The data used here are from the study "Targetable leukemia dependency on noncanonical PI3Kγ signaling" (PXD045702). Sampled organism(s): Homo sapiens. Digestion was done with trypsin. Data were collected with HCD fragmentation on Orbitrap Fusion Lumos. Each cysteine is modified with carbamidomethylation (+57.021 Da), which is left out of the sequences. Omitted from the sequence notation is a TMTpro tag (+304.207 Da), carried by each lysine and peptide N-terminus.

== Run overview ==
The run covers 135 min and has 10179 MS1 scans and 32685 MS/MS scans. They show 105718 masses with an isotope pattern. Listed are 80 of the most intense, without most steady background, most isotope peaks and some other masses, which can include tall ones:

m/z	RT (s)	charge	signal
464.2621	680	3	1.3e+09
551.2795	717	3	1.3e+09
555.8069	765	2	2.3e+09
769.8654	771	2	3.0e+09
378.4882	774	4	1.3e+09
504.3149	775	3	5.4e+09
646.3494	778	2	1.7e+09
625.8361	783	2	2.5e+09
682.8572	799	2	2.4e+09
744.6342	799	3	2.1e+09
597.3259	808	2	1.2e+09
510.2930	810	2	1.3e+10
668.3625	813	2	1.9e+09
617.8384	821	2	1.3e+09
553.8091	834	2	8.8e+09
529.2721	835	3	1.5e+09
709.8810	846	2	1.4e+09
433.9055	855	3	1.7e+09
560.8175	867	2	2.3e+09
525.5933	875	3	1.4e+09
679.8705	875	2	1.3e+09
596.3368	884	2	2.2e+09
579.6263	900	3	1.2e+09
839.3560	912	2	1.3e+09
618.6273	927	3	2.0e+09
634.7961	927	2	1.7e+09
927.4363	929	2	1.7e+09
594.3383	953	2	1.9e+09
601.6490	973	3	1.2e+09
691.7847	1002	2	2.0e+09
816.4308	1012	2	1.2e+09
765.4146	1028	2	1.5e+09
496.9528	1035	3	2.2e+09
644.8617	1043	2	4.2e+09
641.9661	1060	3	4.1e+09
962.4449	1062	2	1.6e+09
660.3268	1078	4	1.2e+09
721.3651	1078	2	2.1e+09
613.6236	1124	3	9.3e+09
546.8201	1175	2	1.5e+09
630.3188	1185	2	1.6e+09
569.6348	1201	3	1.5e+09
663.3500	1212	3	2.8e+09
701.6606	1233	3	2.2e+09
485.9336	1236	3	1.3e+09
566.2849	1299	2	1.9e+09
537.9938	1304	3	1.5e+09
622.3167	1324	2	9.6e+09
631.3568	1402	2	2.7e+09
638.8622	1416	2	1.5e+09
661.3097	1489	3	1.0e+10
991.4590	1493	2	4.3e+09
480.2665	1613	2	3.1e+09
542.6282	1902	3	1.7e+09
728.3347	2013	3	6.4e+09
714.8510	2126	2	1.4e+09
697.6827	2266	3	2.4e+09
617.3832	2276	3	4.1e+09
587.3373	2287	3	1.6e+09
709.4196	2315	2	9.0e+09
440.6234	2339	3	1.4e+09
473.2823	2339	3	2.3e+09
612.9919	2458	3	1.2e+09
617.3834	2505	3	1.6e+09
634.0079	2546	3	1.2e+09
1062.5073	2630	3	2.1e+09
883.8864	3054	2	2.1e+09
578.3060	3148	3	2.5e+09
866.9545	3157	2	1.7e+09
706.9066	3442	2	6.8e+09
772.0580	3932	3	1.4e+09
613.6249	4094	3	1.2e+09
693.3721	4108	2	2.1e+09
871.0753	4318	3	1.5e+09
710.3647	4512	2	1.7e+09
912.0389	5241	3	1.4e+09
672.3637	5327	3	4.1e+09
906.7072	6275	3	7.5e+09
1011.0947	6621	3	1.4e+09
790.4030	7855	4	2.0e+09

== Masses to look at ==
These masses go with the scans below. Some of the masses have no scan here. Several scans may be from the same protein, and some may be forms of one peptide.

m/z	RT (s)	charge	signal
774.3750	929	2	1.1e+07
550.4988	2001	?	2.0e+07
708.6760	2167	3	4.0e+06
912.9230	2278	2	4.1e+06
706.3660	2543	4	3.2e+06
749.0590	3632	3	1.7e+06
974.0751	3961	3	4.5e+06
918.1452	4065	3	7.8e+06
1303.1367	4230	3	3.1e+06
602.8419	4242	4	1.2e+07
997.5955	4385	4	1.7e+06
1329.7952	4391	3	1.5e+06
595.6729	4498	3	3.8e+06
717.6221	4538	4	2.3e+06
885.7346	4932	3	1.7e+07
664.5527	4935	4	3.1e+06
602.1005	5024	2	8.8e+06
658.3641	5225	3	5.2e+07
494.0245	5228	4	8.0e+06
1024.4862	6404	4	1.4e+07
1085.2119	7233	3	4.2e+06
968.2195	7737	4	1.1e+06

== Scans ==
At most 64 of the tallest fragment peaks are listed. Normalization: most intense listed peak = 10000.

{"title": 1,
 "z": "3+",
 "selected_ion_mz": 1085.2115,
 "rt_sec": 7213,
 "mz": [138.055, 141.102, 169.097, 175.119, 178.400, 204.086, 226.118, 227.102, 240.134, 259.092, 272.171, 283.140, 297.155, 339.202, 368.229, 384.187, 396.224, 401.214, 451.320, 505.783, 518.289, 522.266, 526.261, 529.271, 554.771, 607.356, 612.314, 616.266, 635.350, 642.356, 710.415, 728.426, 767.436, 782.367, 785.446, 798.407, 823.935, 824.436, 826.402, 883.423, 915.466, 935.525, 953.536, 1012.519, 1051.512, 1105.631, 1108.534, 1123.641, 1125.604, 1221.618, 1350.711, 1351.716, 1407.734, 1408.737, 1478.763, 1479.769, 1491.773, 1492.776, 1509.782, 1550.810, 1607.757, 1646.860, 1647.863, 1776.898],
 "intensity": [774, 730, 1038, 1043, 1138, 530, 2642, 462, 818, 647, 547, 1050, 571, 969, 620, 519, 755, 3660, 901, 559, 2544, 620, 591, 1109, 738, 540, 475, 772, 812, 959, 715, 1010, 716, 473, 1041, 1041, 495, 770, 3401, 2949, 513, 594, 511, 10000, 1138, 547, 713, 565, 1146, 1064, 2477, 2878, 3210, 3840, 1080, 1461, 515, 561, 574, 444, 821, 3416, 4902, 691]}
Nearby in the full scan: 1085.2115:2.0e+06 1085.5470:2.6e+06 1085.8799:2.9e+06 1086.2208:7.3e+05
Marked peaks:
m/z 175.119: y1+ +R
m/z 401.214: y3+ +PE
m/z 529.271: y4+ +Q
m/z 642.356: y5+ +L
m/z 915.466: y7+ +SW
m/z 1012.519: y8+ +P
m/z 1125.604: y9+ +L
m/z 1350.711: y11+ +PQ
m/z 1407.734: y12+ +G
m/z 1478.763: y13+ +A
m/z 1646.860: y15+ +PA
m/z 823.935: y15++
m/z 616.266: b3+ +GSS(+79.97)
m/z 826.402: b5+ +PL
m/z 883.423: b6+ +G
m/z 1051.512: b8+ +PA
m/z 1108.534: b9+ +G
m/z 1221.618: b10+ +L
m/z 1607.757: b14+
m/z 384.187: y3-NH3+
m/z 518.289: b3-H3PO4+
m/z 728.426: b5-H3PO4+
m/z 785.446: b6-H3PO4+
m/z 953.536: b8-H3PO4+
m/z 1123.641: b10-H3PO4+
m/z 1509.782: b14-H3PO4+
m/z 798.407: a5+
m/z 141.102: int. PA-CO
m/z 169.097: int. PA
m/z 226.118: int. PQ
m/z 227.102: int. EP
m/z 240.134: int. PAA
m/z 259.092: int. EE
m/z 283.140: int. GPQ
m/z 297.155: int. PAAG
m/z 339.202: int. PQL
m/z 396.224: int. GPQL
m/z 522.266: int. PAAGPQ
m/z 612.314: int. PSWLQ
m/z 824.436: y15++ isotope
m/z 1351.716: y11+ isotope
m/z 1408.737: y12+ isotope
m/z 1479.769: y13+ isotope
m/z 1647.863: y15+ isotope
Sequence: GSS(+79.97)PLGPAGLGAEEPAAGPQLPSWLQPER
Probability: 0.80
Alternative assignments: GS(+79.97)SPLGPAGLGAEEPAAGPQLPSWLQPER (0.20)
The fragments leave the site open.
From: Protein Mis18-beta (OIP5, O43482)

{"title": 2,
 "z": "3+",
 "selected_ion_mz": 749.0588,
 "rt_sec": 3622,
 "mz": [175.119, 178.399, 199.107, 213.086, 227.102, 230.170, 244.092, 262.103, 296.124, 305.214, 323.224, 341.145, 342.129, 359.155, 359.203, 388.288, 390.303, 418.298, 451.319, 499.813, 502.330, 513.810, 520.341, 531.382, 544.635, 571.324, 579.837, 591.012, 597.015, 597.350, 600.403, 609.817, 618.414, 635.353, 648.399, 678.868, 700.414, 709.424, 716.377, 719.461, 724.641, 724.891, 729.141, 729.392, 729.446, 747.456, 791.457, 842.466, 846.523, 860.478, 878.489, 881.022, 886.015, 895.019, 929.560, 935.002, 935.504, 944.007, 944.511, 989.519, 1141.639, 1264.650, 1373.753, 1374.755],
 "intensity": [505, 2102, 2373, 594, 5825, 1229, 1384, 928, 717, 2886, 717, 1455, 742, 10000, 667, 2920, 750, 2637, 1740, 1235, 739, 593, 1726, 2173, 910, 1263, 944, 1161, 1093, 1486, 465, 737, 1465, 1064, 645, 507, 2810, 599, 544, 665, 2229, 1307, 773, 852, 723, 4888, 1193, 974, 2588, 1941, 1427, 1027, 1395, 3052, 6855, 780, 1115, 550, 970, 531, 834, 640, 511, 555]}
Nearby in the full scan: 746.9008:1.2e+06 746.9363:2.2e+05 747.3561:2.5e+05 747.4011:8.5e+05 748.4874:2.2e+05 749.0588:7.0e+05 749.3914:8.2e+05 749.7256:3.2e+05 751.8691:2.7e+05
Marked peaks:
m/z 262.103: y2+ +EN
m/z 359.155: y3+ +P
m/z 791.457: y4+ +K
m/z 878.489: y5+ +S
m/z 609.817: y8++ +PDQ
m/z 418.298: b1+ +I
m/z 531.382: b2+ +L
m/z 618.414: b3+ +S
m/z 747.456: b4+ +E
m/z 846.523: b5+ +V
m/z 944.007: b11++
m/z 244.092: y2-H2O+
m/z 341.145: y3-H2O+
m/z 342.129: y3-NH3+
m/z 860.478: y5-H2O+
m/z 989.519: y6-NH3+
m/z 600.403: b3-H2O+
m/z 729.446: b4-H2O+
m/z 929.560: b6-H3PO4+
m/z 1141.639: b8-H3PO4+
m/z 895.019: b11-H3PO4++
m/z 935.002: b11-H2O++
m/z 390.303: a1+
m/z 719.461: a4+
m/z 199.107: int. PE-CO
m/z 213.086: int. PD
m/z 227.102: int. PE
m/z 502.330: int. SK-H2O
m/z 520.341: int. SK
m/z 648.399: int. QSK
m/z 305.214: tag ion
m/z 935.504: b11-H2O++ isotope
m/z 944.511: b11++ isotope
Sequence: ILSEVT(+79.97)PDQSKPEN
Probability: 0.99
From: Protein Mis18-beta (OIP5, O43482)

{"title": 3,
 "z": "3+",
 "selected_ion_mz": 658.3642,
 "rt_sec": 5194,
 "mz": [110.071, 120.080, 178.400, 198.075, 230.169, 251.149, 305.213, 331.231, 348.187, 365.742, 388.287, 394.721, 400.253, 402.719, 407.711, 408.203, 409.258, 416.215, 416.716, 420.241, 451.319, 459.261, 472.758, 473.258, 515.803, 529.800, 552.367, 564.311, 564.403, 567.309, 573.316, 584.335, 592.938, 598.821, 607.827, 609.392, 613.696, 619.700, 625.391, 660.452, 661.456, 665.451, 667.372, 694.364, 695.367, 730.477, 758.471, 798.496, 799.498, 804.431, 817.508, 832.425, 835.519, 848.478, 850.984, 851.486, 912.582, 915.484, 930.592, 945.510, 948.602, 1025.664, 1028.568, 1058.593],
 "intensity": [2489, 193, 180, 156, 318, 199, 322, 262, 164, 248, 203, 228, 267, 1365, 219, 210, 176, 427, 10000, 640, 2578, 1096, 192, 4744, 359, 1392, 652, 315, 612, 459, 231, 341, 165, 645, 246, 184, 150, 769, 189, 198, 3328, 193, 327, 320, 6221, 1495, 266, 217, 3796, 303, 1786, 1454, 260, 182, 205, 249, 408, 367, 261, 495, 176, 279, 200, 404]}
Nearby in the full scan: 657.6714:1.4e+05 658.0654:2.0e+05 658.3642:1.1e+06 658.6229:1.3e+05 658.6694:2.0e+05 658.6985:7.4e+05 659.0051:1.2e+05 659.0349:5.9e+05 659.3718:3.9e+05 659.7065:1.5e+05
Marked peaks:
m/z 451.319: y1+ +K
m/z 564.403: y2+ +L
m/z 661.456: y3+ +P
m/z 331.231: y3++
m/z 915.484: y5+ +SS(+79.97)
m/z 1028.568: y6+ +I
m/z 420.241: b1+ +D
m/z 567.309: b2+ +F
m/z 695.367: b3+ +Q
m/z 832.425: b4+ +H
m/z 416.716: b4++
m/z 945.510: b5+ +L
m/z 473.258: b5++
m/z 1058.593: b6+ +I
m/z 529.800: b6++
m/z 573.316: b7++ +S
m/z 730.477: y4-H3PO4+
m/z 365.742: y4-H3PO4++
m/z 817.508: y5-H3PO4+
m/z 409.258: y5-H3PO4++
m/z 930.592: y6-H3PO4+
m/z 407.711: b4-H2O++
m/z 408.203: b4-NH3++
m/z 564.311: b7-H2O++
m/z 607.827: b8-H3PO4++
m/z 667.372: a3+
m/z 804.431: a4+
m/z 251.149: int. HL
m/z 110.071: imm(H)
m/z 120.080: imm(F)
m/z 305.213: tag ion
Sequence: DFQHLISS(+79.97)PLK
Probability: 0.99
From: Transcription termination factor 1 (TTF1, Q15361)

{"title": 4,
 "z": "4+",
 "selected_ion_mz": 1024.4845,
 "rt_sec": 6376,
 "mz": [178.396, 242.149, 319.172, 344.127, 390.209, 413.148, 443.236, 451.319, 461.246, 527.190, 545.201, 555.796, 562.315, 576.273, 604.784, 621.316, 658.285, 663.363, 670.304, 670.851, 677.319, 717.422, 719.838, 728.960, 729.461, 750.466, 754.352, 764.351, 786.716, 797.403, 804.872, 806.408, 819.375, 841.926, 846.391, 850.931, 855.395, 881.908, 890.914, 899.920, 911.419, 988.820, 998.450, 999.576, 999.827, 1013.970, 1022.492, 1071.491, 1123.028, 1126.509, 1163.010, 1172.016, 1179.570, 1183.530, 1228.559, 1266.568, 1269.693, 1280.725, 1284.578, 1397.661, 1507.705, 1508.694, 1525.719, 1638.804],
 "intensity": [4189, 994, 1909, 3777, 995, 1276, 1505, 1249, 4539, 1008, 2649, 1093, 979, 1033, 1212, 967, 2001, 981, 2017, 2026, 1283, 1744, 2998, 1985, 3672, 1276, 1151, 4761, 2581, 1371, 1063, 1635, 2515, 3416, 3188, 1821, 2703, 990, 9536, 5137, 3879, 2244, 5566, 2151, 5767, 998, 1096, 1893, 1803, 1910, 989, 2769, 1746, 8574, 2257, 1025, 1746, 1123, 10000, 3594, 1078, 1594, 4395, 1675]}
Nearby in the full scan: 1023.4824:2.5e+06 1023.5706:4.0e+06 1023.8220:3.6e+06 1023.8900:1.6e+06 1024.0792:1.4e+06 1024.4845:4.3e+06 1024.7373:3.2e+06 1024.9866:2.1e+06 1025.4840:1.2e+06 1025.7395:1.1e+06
Marked peaks:
m/z 319.172: y3+ +GSR
m/z 390.209: y4+ +A
m/z 461.246: y5+ +A
m/z 576.273: y6+ +D
m/z 677.319: y7+ +T
m/z 764.351: y8+ +S
m/z 911.419: y9+ +F
m/z 998.450: y10+ +S
m/z 1126.509: y11+ +Q
m/z 1183.530: y12+ +G
m/z 1284.578: y13+ +T
m/z 1397.661: y14+ +L
m/z 1638.804: y16+ +IQ
m/z 604.784: b8++
m/z 670.304: b9++ +M
m/z 719.838: b10++ +V
m/z 899.920: b14++
m/z 1013.970: b16++ +PM
m/z 1172.016: b19++ +DSN
m/z 1228.559: b20++ +L
m/z 443.236: y5-H2O+
m/z 1266.568: y13-H2O+
m/z 562.315: b3-H3PO4+
m/z 663.363: b4-H3PO4+
m/z 555.796: b8-H3PO4++
m/z 621.316: b9-H3PO4++
m/z 670.851: b10-H3PO4++
m/z 754.352: b11-H2O++
m/z 804.872: b12-H2O++
m/z 855.395: b13-H2O++
m/z 850.931: b14-H3PO4++
m/z 890.914: b14-H2O++
m/z 1022.492: b17-H3PO4++
m/z 1123.028: b19-H3PO4++
m/z 1163.010: b19-H2O++
m/z 1179.570: b20-H3PO4++
m/z 242.149: int. IQ
m/z 344.127: int. PMD
m/z 545.201: int. PMDSN
m/z 658.285: int. PMDSNL
Sequence: S(+79.97)TSTPNVHMVSTTAPMDSNLIQLTGQSFSTDAAGSR via the M+1 peak
Probability: 0.45
Alternative assignments: STS(+79.97)TPNVHMVSTTAPMDSNLIQLTGQSFSTDAAGSR via the M+1 peak (0.25); STST(+79.97)PNVHMVSTTAPMDSNLIQLTGQSFSTDAAGSR via the M+1 peak (0.20); ST(+79.97)STPNVHMVSTTAPMDSNLIQLTGQSFSTDAAGSR via the M+1 peak (0.10)
The fragments leave the site open.
From: Serine/threonine-protein kinase A-Raf (ARAF, P10398)

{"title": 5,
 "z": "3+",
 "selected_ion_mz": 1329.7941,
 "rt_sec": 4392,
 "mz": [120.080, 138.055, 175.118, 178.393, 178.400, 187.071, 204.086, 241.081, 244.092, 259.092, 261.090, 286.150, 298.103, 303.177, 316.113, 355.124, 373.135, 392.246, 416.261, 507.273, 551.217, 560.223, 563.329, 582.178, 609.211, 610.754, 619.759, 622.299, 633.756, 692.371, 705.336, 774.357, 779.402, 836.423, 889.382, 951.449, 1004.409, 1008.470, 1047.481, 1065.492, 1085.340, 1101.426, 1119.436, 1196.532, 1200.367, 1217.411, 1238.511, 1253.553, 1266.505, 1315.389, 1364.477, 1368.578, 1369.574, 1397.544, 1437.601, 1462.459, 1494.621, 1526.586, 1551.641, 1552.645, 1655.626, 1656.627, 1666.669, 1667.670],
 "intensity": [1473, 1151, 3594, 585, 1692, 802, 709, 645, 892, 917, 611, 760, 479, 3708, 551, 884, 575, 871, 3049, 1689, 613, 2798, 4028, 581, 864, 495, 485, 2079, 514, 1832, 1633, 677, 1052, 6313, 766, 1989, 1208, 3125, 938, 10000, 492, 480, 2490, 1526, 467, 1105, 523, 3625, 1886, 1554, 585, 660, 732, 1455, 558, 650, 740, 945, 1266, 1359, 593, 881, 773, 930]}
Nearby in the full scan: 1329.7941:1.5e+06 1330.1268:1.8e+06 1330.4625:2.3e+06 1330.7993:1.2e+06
Marked peaks:
m/z 175.118: y1+ +R
m/z 303.177: y2+ +Q
m/z 416.261: y3+ +L
m/z 563.329: y4+ +F
m/z 692.371: y5+ +E
m/z 779.402: y6+ +S
m/z 836.423: y7+ +G
m/z 951.449: y8+ +D
m/z 1008.470: y9+ +G
m/z 1065.492: y10+ +G
m/z 1196.532: y11+ +M
m/z 1253.553: y12+ +G
m/z 1368.578: y13+ +D
m/z 392.246: b1+ +S
m/z 507.273: b2+ +D
m/z 622.299: b3+ +D
m/z 1085.340: b6+ +T(+79.97)S(+79.97)D
m/z 1200.367: b7+ +D
m/z 1315.389: b8+ +D
m/z 1462.459: b9+ +F
m/z 286.150: y2-NH3+
m/z 1047.481: y10-H2O+
m/z 1437.601: y14-H3PO4+
m/z 1494.621: y15-H3PO4+
m/z 1551.641: y16-H3PO4+
m/z 1666.669: y17-H3PO4+
m/z 705.336: b4-H3PO4+
m/z 1217.411: b8-H3PO4+
m/z 1364.477: b9-H3PO4+
m/z 187.071: int. EG
m/z 241.081: int. EE-H2O
m/z 244.092: int. EGG
m/z 259.092: int. EE
m/z 261.090: int. ME
m/z 298.103: int. EEG-H2O
m/z 316.113: int. EEG
m/z 373.135: int. EEGG
m/z 120.080: imm(F)
m/z 1369.574: y13+ isotope
m/z 1552.645: y16-H3PO4+ isotope
m/z 1667.670: y17-H3PO4+ isotope
Sequence: SDDT(+79.97)S(+79.97)DDDFMEEGGEEDGGS(+79.97)DGMGGDGSEFLQR
Probability: 0.99
From: Protein HEXIM1 (HEXIM1, O94992)

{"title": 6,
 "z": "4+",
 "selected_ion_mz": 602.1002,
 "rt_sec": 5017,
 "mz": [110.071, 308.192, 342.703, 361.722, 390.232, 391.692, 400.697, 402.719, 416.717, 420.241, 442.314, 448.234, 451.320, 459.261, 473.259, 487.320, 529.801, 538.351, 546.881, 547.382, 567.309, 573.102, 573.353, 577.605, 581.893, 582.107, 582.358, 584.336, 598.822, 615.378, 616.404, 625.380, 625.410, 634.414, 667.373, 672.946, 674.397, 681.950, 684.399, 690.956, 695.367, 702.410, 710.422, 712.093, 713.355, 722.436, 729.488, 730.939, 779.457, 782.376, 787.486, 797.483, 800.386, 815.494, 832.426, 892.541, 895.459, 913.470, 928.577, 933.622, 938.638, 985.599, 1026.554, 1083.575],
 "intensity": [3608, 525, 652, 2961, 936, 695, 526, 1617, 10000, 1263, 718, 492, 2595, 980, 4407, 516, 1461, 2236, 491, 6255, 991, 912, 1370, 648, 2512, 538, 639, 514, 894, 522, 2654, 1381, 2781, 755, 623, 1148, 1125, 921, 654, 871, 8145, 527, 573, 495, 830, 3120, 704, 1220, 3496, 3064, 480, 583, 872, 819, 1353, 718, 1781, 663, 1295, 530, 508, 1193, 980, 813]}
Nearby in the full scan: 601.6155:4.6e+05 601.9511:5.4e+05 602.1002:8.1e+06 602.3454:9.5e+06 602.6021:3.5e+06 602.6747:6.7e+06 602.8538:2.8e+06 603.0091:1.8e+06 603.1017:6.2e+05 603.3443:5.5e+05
Compared with scan 3, this peptide measures about 432.30 Da heavier. The peaks in common include that scan's b1+, b2+, b3+, b4+, b4++, b5++, b6++ and y1+. Moved by the same mass, divided by the ion's charge: that scan's y3++ to 547.382 (y4++ here).
Marked peaks:
m/z 451.320: y1+ +K
m/z 442.314: y2++ +K
m/z 547.382: y4++ +PL
m/z 674.397: y6++ +SS(+79.97)
m/z 730.939: y7++ +I
m/z 787.486: y8++ +L
m/z 420.241: b1+ +D
m/z 567.309: b2+ +F
m/z 695.367: b3+ +Q
m/z 832.426: b4+ +H
m/z 416.717: b4++
m/z 473.259: b5++ +L
m/z 529.801: b6++ +I
m/z 581.893: y5-H3PO4++
m/z 625.410: y6-H3PO4++
m/z 681.950: y7-H3PO4++
m/z 667.373: a3+
m/z 577.605: precursor-H3PO4++++
m/z 110.071: imm(H)
Sequence: DFQHLISS(+79.97)PLKK
Probability: 0.98
From: Transcription termination factor 1 (TTF1, Q15361)

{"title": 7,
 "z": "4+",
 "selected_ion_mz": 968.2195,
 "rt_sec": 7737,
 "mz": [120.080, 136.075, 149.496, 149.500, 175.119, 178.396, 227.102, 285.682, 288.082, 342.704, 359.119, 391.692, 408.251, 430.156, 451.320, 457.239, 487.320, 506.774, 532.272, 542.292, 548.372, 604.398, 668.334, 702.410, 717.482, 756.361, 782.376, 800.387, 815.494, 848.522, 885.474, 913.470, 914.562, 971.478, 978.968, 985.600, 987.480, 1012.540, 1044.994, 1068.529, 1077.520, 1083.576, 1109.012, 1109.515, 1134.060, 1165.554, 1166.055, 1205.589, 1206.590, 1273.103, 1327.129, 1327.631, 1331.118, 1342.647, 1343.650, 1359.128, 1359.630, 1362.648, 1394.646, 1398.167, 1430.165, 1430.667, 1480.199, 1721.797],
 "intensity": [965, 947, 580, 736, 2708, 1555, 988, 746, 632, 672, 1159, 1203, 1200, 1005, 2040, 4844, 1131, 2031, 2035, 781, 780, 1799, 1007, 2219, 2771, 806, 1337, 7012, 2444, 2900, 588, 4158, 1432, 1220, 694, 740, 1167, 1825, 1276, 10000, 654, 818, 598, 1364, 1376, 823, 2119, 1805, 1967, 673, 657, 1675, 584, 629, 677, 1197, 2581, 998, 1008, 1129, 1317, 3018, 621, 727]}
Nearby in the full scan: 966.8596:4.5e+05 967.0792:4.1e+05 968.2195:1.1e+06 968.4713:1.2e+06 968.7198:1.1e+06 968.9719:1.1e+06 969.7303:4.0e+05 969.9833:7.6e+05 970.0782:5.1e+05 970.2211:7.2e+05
Marked peaks:
m/z 175.119: y1+ +R
m/z 532.272: y4+ +ELD
m/z 971.478: y8+
m/z 1068.529: y9+ +P
m/z 1205.589: y10+ +H
m/z 1342.647: y11+ +H
m/z 1109.012: y18++
m/z 1165.554: y19++ +L
m/z 800.387: b4+
m/z 913.470: b5+ +L
m/z 1012.540: b6+ +V
m/z 1083.576: b7+ +A
m/z 487.320: b2-H3PO4+
m/z 668.334: b3-H2O+
m/z 702.410: b4-H3PO4+
m/z 782.376: b4-H2O+
m/z 815.494: b5-H3PO4+
m/z 914.562: b6-H3PO4+
m/z 985.600: b7-H3PO4+
m/z 885.474: a5+
m/z 288.082: int. GDD
m/z 359.119: int. AGDD
m/z 1109.515: y18++ isotope
m/z 1166.055: y19++ isotope
m/z 1206.590: y10+ isotope
m/z 1343.650: y11+ isotope
Sequence: S(+79.97)LTNLVAAGDDVLEDQEILM(+15.99)HHPPQVDELDR
Probability: 0.90
From: BTB/POZ domain-containing protein KCTD20 (KCTD20, Q7Z5Y7)

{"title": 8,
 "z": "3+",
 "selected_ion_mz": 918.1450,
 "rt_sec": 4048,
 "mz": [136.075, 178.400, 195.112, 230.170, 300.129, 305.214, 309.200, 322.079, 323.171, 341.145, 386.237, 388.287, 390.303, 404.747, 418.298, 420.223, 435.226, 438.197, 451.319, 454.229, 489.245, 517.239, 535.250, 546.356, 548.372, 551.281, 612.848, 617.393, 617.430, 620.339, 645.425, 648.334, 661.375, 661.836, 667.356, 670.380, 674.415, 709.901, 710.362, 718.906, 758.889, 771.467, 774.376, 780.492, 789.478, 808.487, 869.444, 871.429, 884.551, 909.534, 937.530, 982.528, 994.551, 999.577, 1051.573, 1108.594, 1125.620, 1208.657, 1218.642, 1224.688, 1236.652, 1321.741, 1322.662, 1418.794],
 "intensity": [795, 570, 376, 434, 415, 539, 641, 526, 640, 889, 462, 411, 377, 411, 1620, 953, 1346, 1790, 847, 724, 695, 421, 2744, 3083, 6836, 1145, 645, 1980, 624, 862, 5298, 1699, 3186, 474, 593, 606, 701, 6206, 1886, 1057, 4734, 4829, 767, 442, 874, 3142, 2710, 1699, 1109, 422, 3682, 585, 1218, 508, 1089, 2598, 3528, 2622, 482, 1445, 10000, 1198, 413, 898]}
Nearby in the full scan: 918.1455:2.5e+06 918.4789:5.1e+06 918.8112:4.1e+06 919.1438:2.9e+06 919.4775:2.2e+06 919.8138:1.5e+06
Marked peaks:
m/z 451.319: y1+ +K
m/z 548.372: y2+ +P
m/z 869.444: y5+ +PGS(+79.97)
m/z 435.226: y5++
m/z 982.528: y6+ +L
m/z 1322.662: y9+ +PQD
m/z 661.836: y9++
m/z 710.362: y10++ +P
m/z 758.889: y11++ +P
m/z 418.298: b1+ +L
m/z 546.356: b2+ +Q
m/z 645.425: b3+ +V
m/z 808.487: b4+ +Y
m/z 937.530: b5+ +E
m/z 994.551: b6+ +G
m/z 1051.573: b7+ +G
m/z 1108.594: b8+ +G
m/z 1236.652: b9+ +Q
m/z 617.393: y3-H3PO4+
m/z 309.200: y3-H3PO4++
m/z 674.415: y4-H3PO4+
m/z 771.467: y5-H3PO4+
m/z 386.237: y5-H3PO4++
m/z 884.551: y6-H3PO4+
m/z 999.577: y7-H3PO4+
m/z 1224.688: y9-H3PO4+
m/z 612.848: y9-H3PO4++
m/z 1321.741: y10-H3PO4+
m/z 661.375: y10-H3PO4++
m/z 1418.794: y11-H3PO4+
m/z 709.901: y11-H3PO4++
m/z 871.429: y14-NH3++
m/z 1218.642: b9-H2O+
m/z 390.303: a1+
m/z 617.430: a3+
m/z 780.492: a4+
m/z 909.534: a5+
m/z 1208.657: a9+
m/z 195.112: int. PP
m/z 300.129: int. GGGQ
m/z 322.079: int. PGS(+79.97)
m/z 323.171: int. QPP
m/z 341.145: int. PQD
m/z 420.223: int. QPPP
m/z 438.197: int. PPQD
m/z 454.229: int. PQDL
m/z 535.250: int. PPPQD
m/z 551.281: int. PPQDL
m/z 648.334: int. PPPQDL
m/z 136.075: imm(Y)
m/z 305.214: tag ion
Sequence: LQVYEGGGQPPPQDLPGS(+79.97)PK
Probability: 0.99
From: Kinesin-like protein KIF18B (KIF18B, Q86Y91)

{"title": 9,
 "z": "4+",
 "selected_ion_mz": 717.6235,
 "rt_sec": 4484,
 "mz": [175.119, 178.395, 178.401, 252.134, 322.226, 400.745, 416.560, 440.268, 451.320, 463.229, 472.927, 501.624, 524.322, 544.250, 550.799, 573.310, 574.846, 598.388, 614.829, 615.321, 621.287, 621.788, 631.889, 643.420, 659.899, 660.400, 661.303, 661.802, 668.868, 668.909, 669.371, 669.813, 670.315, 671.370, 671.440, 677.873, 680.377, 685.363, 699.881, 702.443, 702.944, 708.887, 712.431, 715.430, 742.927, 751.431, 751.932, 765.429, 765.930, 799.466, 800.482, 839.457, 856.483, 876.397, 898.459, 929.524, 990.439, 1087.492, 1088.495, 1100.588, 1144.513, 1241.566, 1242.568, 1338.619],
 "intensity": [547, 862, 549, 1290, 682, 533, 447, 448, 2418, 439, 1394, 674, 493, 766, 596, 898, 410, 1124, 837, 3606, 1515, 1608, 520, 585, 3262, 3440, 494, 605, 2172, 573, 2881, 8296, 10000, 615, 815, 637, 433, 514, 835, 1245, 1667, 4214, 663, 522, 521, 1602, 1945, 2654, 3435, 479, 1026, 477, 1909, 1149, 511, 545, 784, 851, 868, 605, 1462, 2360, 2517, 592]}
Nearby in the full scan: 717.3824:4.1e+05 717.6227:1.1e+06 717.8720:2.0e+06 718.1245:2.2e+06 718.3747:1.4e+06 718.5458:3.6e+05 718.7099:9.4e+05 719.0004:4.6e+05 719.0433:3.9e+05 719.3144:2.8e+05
Marked peaks:
m/z 175.119: y1+ +R
m/z 615.321: y6+
m/z 876.397: y8+ +CT
m/z 990.439: y9+ +N
m/z 1087.492: y10+ +P
m/z 544.250: y10++
m/z 1144.513: y11+ +G
m/z 1241.566: y12+ +P
m/z 621.287: y12++
m/z 1338.619: y13+ +P
m/z 669.813: y13++
m/z 573.310: b7++
m/z 680.377: b9++ +TL
m/z 708.887: b10++ +G
m/z 472.927: b10+++
m/z 765.429: b11++ +I
m/z 898.459: b23+++
m/z 661.303: y13-NH3++
m/z 643.420: b3-H3PO4+
m/z 524.322: b7-H3PO4++
m/z 574.846: b8-H3PO4++
m/z 614.829: b8-H2O++
m/z 671.370: b9-H2O++
m/z 659.899: b10-H3PO4++
m/z 699.881: b10-H2O++
m/z 252.134: int. PPG
m/z 463.229: int. PPGPN
m/z 621.788: y12++ isotope
m/z 660.400: b10-H3PO4++ isotope
m/z 661.802: y13-NH3++ isotope
m/z 670.315: y13++ isotope
m/z 765.930: b11++ isotope
m/z 1088.495: y10+ isotope
m/z 1242.568: y12+ isotope
Sequence: RLS(+79.97)GPLHTLGIPPGPNCTPAQGSR
Probability: 0.99
From: Kinesin-like protein KIF18B (KIF18B, Q86Y91)

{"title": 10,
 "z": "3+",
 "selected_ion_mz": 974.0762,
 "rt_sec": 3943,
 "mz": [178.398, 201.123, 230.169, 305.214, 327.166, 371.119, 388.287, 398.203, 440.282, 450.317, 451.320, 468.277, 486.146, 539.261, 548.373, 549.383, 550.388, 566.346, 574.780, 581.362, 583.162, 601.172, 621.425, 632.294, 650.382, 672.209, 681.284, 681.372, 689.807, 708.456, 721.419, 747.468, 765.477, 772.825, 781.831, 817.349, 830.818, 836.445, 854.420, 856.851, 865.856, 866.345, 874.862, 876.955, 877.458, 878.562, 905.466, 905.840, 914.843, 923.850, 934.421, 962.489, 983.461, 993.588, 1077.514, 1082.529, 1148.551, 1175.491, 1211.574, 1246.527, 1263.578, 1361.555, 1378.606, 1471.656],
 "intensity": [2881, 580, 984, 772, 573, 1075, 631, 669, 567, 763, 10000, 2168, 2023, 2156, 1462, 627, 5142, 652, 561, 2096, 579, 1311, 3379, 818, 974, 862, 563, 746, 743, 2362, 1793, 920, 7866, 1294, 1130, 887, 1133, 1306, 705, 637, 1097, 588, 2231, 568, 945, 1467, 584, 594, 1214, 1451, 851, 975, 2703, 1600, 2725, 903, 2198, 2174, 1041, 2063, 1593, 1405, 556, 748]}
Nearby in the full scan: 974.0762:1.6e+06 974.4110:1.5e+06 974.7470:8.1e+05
Marked peaks:
m/z 451.320: y1+ +K
m/z 550.388: y2+ +V
m/z 621.425: y3+ +A
m/z 708.456: y4+ +S
m/z 765.477: y5+ +G
m/z 878.562: y6+ +L
m/z 993.588: y7+ +D
m/z 468.277: b1+ +Y
m/z 581.362: b2+ +L
m/z 934.421: b5+ +S(+79.97)AD
m/z 747.468: y5-H2O+
m/z 650.382: b3-H3PO4+
m/z 721.419: b4-H3PO4+
m/z 836.445: b5-H3PO4+
m/z 1175.491: b8-H3PO4+
m/z 1246.527: b9-H3PO4+
m/z 1361.555: b10-H3PO4+
m/z 440.282: a1+
m/z 305.214: tag ion
Sequence: YLS(+79.97)ADS(+79.97)GDADDS(+79.97)DADLGSAVK
Probability: 0.98
From: Transcription termination factor 1 (TTF1, Q15361)

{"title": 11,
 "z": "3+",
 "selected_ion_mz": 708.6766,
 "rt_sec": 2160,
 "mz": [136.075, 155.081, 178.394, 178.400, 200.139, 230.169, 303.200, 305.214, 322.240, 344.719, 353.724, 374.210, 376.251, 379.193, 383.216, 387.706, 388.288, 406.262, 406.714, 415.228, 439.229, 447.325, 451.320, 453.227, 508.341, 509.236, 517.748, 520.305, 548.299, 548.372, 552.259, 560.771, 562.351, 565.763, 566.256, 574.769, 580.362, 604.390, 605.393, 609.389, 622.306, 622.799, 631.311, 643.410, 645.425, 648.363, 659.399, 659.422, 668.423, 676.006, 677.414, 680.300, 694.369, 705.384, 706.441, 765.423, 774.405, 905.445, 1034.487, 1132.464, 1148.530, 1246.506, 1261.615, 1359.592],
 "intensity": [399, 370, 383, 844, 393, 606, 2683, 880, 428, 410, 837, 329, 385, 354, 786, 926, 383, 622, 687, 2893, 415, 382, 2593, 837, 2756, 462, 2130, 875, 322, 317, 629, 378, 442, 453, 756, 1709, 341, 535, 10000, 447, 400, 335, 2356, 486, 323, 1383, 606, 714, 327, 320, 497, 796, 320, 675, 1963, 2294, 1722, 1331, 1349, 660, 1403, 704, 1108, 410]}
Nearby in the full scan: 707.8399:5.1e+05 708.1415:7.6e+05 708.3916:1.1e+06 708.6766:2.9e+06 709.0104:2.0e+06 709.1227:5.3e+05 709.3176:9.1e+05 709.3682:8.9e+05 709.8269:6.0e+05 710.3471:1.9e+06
Marked peaks:
m/z 451.320: y1+ +K
m/z 508.341: y2+ +G
m/z 605.393: y3+ +P
m/z 303.200: y3++
m/z 765.423: y4+ +C
m/z 383.216: y4++
m/z 406.262: b1+ +T
m/z 520.305: b2+ +N
m/z 648.363: b3+ +Q
m/z 705.384: b4+ +G
m/z 1132.464: b7+ +S(+79.97)ME
m/z 1246.506: b8+ +N
m/z 1359.592: b9+ +L
m/z 774.405: b5-H3PO4+
m/z 905.445: b6-H3PO4+
m/z 1034.487: b7-H3PO4+
m/z 1148.530: b8-H3PO4+
m/z 1261.615: b9-H3PO4+
m/z 155.081: int. PG
m/z 305.214: tag ion
Sequence: TNQGS(+79.97)MENLCPGK
Probability: 0.99
From: Inositol hexakisphosphate and diphosphoinositol-pentakisphosphate kinase 1 (PPIP5K1, Q6PFW1)

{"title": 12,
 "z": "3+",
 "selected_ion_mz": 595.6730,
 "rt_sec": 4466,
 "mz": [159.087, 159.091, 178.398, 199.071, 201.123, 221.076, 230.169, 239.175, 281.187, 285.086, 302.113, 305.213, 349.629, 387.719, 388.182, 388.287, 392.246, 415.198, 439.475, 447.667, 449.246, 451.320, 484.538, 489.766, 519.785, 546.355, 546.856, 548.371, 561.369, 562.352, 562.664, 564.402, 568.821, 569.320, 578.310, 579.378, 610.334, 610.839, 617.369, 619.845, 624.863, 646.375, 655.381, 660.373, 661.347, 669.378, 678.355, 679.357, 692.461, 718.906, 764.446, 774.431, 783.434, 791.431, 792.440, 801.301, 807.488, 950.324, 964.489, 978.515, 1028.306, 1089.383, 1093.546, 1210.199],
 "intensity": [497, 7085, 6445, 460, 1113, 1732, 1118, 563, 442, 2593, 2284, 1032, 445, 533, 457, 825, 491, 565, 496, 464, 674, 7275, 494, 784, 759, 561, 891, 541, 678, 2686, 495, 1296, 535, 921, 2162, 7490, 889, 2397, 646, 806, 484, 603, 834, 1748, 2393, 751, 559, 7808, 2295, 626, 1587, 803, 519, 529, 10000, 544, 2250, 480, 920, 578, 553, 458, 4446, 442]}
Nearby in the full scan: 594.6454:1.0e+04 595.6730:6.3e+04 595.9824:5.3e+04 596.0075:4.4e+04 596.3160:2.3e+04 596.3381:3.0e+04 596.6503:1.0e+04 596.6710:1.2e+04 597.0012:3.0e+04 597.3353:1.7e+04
Marked peaks:
m/z 451.320: y1+ +K
m/z 579.378: y2+ +Q
m/z 692.461: y3+ +I
m/z 807.488: y4+ +D
m/z 392.246: b1+ +S
m/z 578.310: b3+ +AD
m/z 679.357: b4+ +T
m/z 792.440: b5+ +L
m/z 978.515: b6+ +W
m/z 1093.546: b7+ +D
m/z 561.369: y2-H2O+
m/z 562.352: y2-NH3+
m/z 661.347: b4-H2O+
m/z 774.431: b5-H2O+
m/z 764.446: a5+
m/z 302.113: int. WD
m/z 415.198: int. LWD
m/z 159.091: imm(W)
m/z 305.213: tag ion
Sequence: SADTLWDIQK
Probability: 0.99
From: L-lactate dehydrogenase B chain (LDHB, P07195)

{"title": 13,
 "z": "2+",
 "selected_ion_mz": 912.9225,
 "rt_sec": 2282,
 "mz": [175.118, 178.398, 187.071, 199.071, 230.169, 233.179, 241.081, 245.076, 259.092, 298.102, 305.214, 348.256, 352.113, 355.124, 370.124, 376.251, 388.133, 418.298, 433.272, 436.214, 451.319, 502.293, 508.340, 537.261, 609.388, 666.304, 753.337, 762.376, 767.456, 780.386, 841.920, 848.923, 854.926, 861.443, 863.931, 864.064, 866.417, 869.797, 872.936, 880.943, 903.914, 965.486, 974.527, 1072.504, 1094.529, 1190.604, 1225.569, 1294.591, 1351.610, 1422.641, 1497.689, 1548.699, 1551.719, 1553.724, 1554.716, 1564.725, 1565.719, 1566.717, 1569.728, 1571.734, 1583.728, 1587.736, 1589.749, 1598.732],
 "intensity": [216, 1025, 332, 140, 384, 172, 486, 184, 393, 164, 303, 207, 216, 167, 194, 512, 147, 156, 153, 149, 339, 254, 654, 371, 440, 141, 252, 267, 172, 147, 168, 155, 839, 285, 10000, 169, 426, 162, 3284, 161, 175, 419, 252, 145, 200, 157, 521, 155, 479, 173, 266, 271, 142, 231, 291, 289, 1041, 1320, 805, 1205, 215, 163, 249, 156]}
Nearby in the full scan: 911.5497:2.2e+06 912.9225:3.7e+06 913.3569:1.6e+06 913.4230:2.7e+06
Marked peaks:
m/z 175.118: y1+ +R
m/z 436.214: y4+ +SSS
m/z 537.261: y5+ +T
m/z 666.304: y6+ +E
m/z 753.337: y7+ +S
m/z 866.417: y8+ +L
m/z 965.486: y9+ +V
m/z 1094.529: y10+ +E
m/z 1225.569: y11+ +M
m/z 376.251: b1+ +A
m/z 433.272: b2+ +G
m/z 1072.504: b7+
m/z 1294.591: y12-H3PO4+
m/z 1351.610: y13-H3PO4+
m/z 502.293: b3-H3PO4+
m/z 762.376: b5-H3PO4+
m/z 861.443: b6-H3PO4+
m/z 974.527: b7-H3PO4+
m/z 1190.604: b9-H3PO4+
m/z 348.256: a1+
m/z 863.931: precursor-H3PO4++
m/z 903.914: precursor-H2O++
m/z 305.214: tag ion
Sequence: AGS(+79.97)MEVLSETSSSR
Probability: 0.99
From: Inositol hexakisphosphate and diphosphoinositol-pentakisphosphate kinase 1 (PPIP5K1, Q6PFW1)

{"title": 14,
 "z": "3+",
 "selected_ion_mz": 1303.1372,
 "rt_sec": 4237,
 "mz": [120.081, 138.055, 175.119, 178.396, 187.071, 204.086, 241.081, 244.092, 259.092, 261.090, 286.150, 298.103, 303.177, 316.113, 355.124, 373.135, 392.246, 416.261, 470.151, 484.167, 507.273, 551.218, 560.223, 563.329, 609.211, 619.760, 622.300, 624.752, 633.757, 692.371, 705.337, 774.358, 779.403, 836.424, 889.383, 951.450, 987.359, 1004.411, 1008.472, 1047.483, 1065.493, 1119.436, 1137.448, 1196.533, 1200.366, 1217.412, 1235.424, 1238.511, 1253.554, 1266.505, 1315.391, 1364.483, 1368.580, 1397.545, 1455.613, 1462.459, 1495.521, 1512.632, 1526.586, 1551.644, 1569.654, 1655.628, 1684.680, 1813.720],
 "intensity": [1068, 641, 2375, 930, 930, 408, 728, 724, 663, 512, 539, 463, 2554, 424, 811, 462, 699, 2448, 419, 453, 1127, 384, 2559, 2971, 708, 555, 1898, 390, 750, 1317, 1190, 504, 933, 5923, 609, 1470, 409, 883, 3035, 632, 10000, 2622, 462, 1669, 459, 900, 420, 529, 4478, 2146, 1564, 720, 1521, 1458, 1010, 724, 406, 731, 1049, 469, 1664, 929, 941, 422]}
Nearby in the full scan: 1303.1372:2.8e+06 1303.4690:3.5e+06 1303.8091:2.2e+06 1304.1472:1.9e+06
Relative to scan 5, this peptide measures about 79.97 Da lighter. Recurring here: scan 5's y6+, y7+, y8+, y9+, y10+, y11+, y12+ and y13+.
Marked peaks:
m/z 175.119: y1+ +R
m/z 303.177: y2+ +Q
m/z 416.261: y3+ +L
m/z 563.329: y4+ +F
m/z 692.371: y5+ +E
m/z 779.403: y6+ +S
m/z 836.424: y7+ +G
m/z 951.450: y8+ +D
m/z 1008.472: y9+ +G
m/z 1065.493: y10+ +G
m/z 1196.533: y11+ +M
m/z 1253.554: y12+ +G
m/z 1368.580: y13+ +D
m/z 1455.613: y14+ +S
m/z 1512.632: y15+ +G
m/z 1569.654: y16+ +G
m/z 1684.680: y17+ +D
m/z 1813.720: y18+ +E
m/z 392.246: b1+ +S
m/z 507.273: b2+ +D
m/z 622.300: b3+ +D
m/z 1200.366: b7+
m/z 1315.391: b8+ +D
m/z 1462.459: b9+ +F
m/z 286.150: y2-NH3+
m/z 1047.483: y10-H2O+
m/z 1551.644: y16-H2O+
m/z 705.337: b4-H3PO4+
m/z 987.359: b6-H3PO4+
m/z 1217.412: b8-H3PO4+
m/z 1364.483: b9-H3PO4+
m/z 1495.521: b10-H3PO4+
m/z 187.071: int. EG
m/z 241.081: int. EE-H2O
m/z 244.092: int. EGG
m/z 259.092: int. EE
m/z 261.090: int. ME
m/z 298.103: int. EEG-H2O
m/z 316.113: int. EEG
m/z 373.135: int. EEGG
m/z 120.081: imm(F)
Sequence: SDDT(+79.97)S(+79.97)DDDFMEEGGEEDGGSDGMGGDGSEFLQR
Probability: 0.99
From: Protein HEXIM1 (HEXIM1, O94992)

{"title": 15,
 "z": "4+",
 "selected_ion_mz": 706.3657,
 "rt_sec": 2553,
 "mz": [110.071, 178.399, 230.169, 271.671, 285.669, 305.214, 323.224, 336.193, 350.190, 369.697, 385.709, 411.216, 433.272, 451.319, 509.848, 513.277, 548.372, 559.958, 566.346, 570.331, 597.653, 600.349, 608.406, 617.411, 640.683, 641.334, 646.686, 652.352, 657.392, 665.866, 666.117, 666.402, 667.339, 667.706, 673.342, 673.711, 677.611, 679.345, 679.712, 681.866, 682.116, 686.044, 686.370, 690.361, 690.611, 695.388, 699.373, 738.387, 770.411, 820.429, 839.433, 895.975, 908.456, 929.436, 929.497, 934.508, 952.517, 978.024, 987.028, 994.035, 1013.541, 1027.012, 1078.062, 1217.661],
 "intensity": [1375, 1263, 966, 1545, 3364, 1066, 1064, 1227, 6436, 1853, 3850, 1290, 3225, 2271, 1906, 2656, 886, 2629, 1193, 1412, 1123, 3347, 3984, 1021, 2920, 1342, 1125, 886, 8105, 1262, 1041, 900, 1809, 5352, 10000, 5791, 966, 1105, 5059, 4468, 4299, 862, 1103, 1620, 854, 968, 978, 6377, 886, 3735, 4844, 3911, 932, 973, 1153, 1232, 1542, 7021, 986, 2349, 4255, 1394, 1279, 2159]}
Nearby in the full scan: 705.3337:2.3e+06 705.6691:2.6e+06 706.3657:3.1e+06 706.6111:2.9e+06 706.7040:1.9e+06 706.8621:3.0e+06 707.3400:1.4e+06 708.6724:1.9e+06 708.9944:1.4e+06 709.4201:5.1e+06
Marked peaks:
m/z 513.277: y5+
m/z 641.334: y6+ +Q
m/z 738.387: y7+ +P
m/z 369.697: y7++
m/z 1027.012: y18++
m/z 433.272: b1+ +Q
m/z 570.331: b2+ +H
m/z 285.669: b2++
m/z 699.373: b3+ +E
m/z 350.190: b3++
m/z 770.411: b4+ +A
m/z 385.709: b4++
m/z 839.433: b12++
m/z 559.958: b12+++
m/z 895.975: b13++ +L
m/z 597.653: b13+++
m/z 952.517: b14++ +L
m/z 411.216: y8-H3PO4++
m/z 934.508: y9-H3PO4+
m/z 929.497: y17-H3PO4++
m/z 978.024: y18-H3PO4++
m/z 1013.541: y19-H3PO4++
m/z 1078.062: y20-H3PO4++
m/z 994.035: b15-H3PO4++
m/z 681.866: precursor-H3PO4++++
m/z 110.071: imm(H)
m/z 305.214: tag ion
m/z 682.116: precursor-H3PO4++++ isotope
Sequence: QHEAPSNRPLNELLT(+79.97)PQGPSPR
Probability: 0.99
From: Serine/threonine-protein kinase A-Raf (ARAF, P10398)

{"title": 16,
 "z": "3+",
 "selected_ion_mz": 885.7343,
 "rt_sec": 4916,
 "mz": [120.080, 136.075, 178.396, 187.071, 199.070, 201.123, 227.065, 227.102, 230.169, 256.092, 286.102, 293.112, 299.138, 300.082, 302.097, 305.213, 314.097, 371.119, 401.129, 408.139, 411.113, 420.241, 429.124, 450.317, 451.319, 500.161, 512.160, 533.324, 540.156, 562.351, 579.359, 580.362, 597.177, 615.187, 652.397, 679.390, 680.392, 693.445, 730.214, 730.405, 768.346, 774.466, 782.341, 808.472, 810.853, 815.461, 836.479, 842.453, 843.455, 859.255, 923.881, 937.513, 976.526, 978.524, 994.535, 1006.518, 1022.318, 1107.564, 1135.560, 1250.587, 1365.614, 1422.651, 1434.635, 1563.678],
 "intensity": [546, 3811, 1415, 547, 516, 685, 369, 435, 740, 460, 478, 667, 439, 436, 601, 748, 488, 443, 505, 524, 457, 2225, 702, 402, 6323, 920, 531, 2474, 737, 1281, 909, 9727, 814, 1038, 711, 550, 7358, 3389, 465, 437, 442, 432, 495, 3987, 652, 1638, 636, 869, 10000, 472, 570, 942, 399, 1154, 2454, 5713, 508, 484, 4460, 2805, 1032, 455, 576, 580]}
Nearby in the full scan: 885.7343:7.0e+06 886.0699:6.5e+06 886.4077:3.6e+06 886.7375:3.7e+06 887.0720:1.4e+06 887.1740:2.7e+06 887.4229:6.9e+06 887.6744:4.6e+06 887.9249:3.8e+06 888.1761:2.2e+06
Marked peaks:
m/z 451.319: y1+ +K
m/z 580.362: y2+ +E
m/z 693.445: y3+ +I
m/z 808.472: y4+ +D
m/z 937.513: y5+ +E
m/z 994.535: y6+ +G
m/z 420.241: b1+ +D
m/z 533.324: b2+ +I
m/z 680.392: b3+ +F
m/z 843.455: b4+ +Y
m/z 1006.518: b5+ +Y
m/z 1135.560: b6+ +E
m/z 1250.587: b7+ +D
m/z 1365.614: b8+ +D
m/z 562.351: y2-H2O+
m/z 976.526: y6-H2O+
m/z 1422.651: y10-H3PO4+
m/z 1434.635: b9-H3PO4+
m/z 1563.678: b10-H3PO4+
m/z 652.397: a3+
m/z 815.461: a4+
m/z 978.524: a5+
m/z 1107.564: a6+
m/z 187.071: int. EG
m/z 293.112: int. YE
m/z 302.097: int. GED
m/z 408.139: int. YED
m/z 120.080: imm(F)
m/z 136.075: imm(Y)
m/z 305.213: tag ion
Sequence: DIFYYEDDS(+79.97)EGEDIEK
Probability: 0.99
From: Transcription termination factor 1 (TTF1, Q15361)

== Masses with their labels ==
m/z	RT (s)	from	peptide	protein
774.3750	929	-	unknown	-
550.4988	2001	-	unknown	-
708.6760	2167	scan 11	TNQGS(+79.97)MENLCPGK	PPIP5K1
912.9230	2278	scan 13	AGS(+79.97)MEVLSETSSSR	PPIP5K1
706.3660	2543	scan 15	QHEAPSNRPLNELLT(+79.97)PQGPSPR	ARAF
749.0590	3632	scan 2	ILSEVT(+79.97)PDQSKPEN	OIP5
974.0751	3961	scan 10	YLS(+79.97)ADS(+79.97)GDADDS(+79.97)DADLGSAVK	TTF1
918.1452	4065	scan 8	LQVYEGGGQPPPQDLPGS(+79.97)PK	KIF18B
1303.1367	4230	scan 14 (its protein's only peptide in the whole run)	SDDT(+79.97)S(+79.97)DDDFMEEGGEEDGGSDGMGGDGSEFLQR	HEXIM1 (rests on one peptide)
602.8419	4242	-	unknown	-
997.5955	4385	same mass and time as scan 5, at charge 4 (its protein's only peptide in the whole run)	SDDT(+79.97)S(+79.97)DDDFMEEGGEEDGGS(+79.97)DGMGGDGSEFLQR	HEXIM1 (rests on one peptide)
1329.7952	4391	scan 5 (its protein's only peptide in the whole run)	SDDT(+79.97)S(+79.97)DDDFMEEGGEEDGGS(+79.97)DGMGGDGSEFLQR	HEXIM1 (rests on one peptide)
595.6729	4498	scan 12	SADTLWDIQK	LDHB
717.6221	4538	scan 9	RLS(+79.97)GPLHTLGIPPGPNCTPAQGSR	KIF18B
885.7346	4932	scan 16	DIFYYEDDS(+79.97)EGEDIEK	TTF1
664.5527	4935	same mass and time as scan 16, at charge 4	DIFYYEDDS(+79.97)EGEDIEK	TTF1
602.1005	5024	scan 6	DFQHLISS(+79.97)PLKK	TTF1
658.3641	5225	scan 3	DFQHLISS(+79.97)PLK	TTF1
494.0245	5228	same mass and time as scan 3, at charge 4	DFQHLISS(+79.97)PLK	TTF1
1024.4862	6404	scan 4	S(+79.97)TSTPNVHMVSTTAPMDSNLIQLTGQSFSTDAAGSR via the M+1 peak (site uncertain)	ARAF
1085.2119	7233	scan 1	GSS(+79.97)PLGPAGLGAEEPAAGPQLPSWLQPER (site uncertain)	OIP5
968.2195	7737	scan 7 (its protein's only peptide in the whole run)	S(+79.97)LTNLVAAGDDVLEDQEILM(+15.99)HHPPQVDELDR	KCTD20 (rests on one peptide)

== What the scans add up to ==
- Scans 1 and 2: 2 peptides of Protein Mis18-beta (OIP5, O43482). These scans cover residues 46-74 and 216-229 of its 229 residues.
- Scans 3, 6, 10 and 16: 4 peptides of Transcription termination factor 1 (TTF1, Q15361). These scans cover residues 58-69, 476-496 and 864-879 of its 905 residues.
- Scans 4 and 15: 2 peptides of Serine/threonine-protein kinase A-Raf (ARAF, P10398). These scans cover residues 167-188 and 212-247 of its 606 residues.
- Scans 8 and 9: 2 peptides of Kinesin-like protein KIF18B (KIF18B, Q86Y91). These scans cover residues 387-406 and 599-622 of its 852 residues.
- Scans 11 and 13: 2 peptides of Inositol hexakisphosphate and diphosphoinositol-pentakisphosphate kinase 1 (PPIP5K1, Q6PFW1). These scans cover residues 940-952 and 985-998 of its 1433 residues.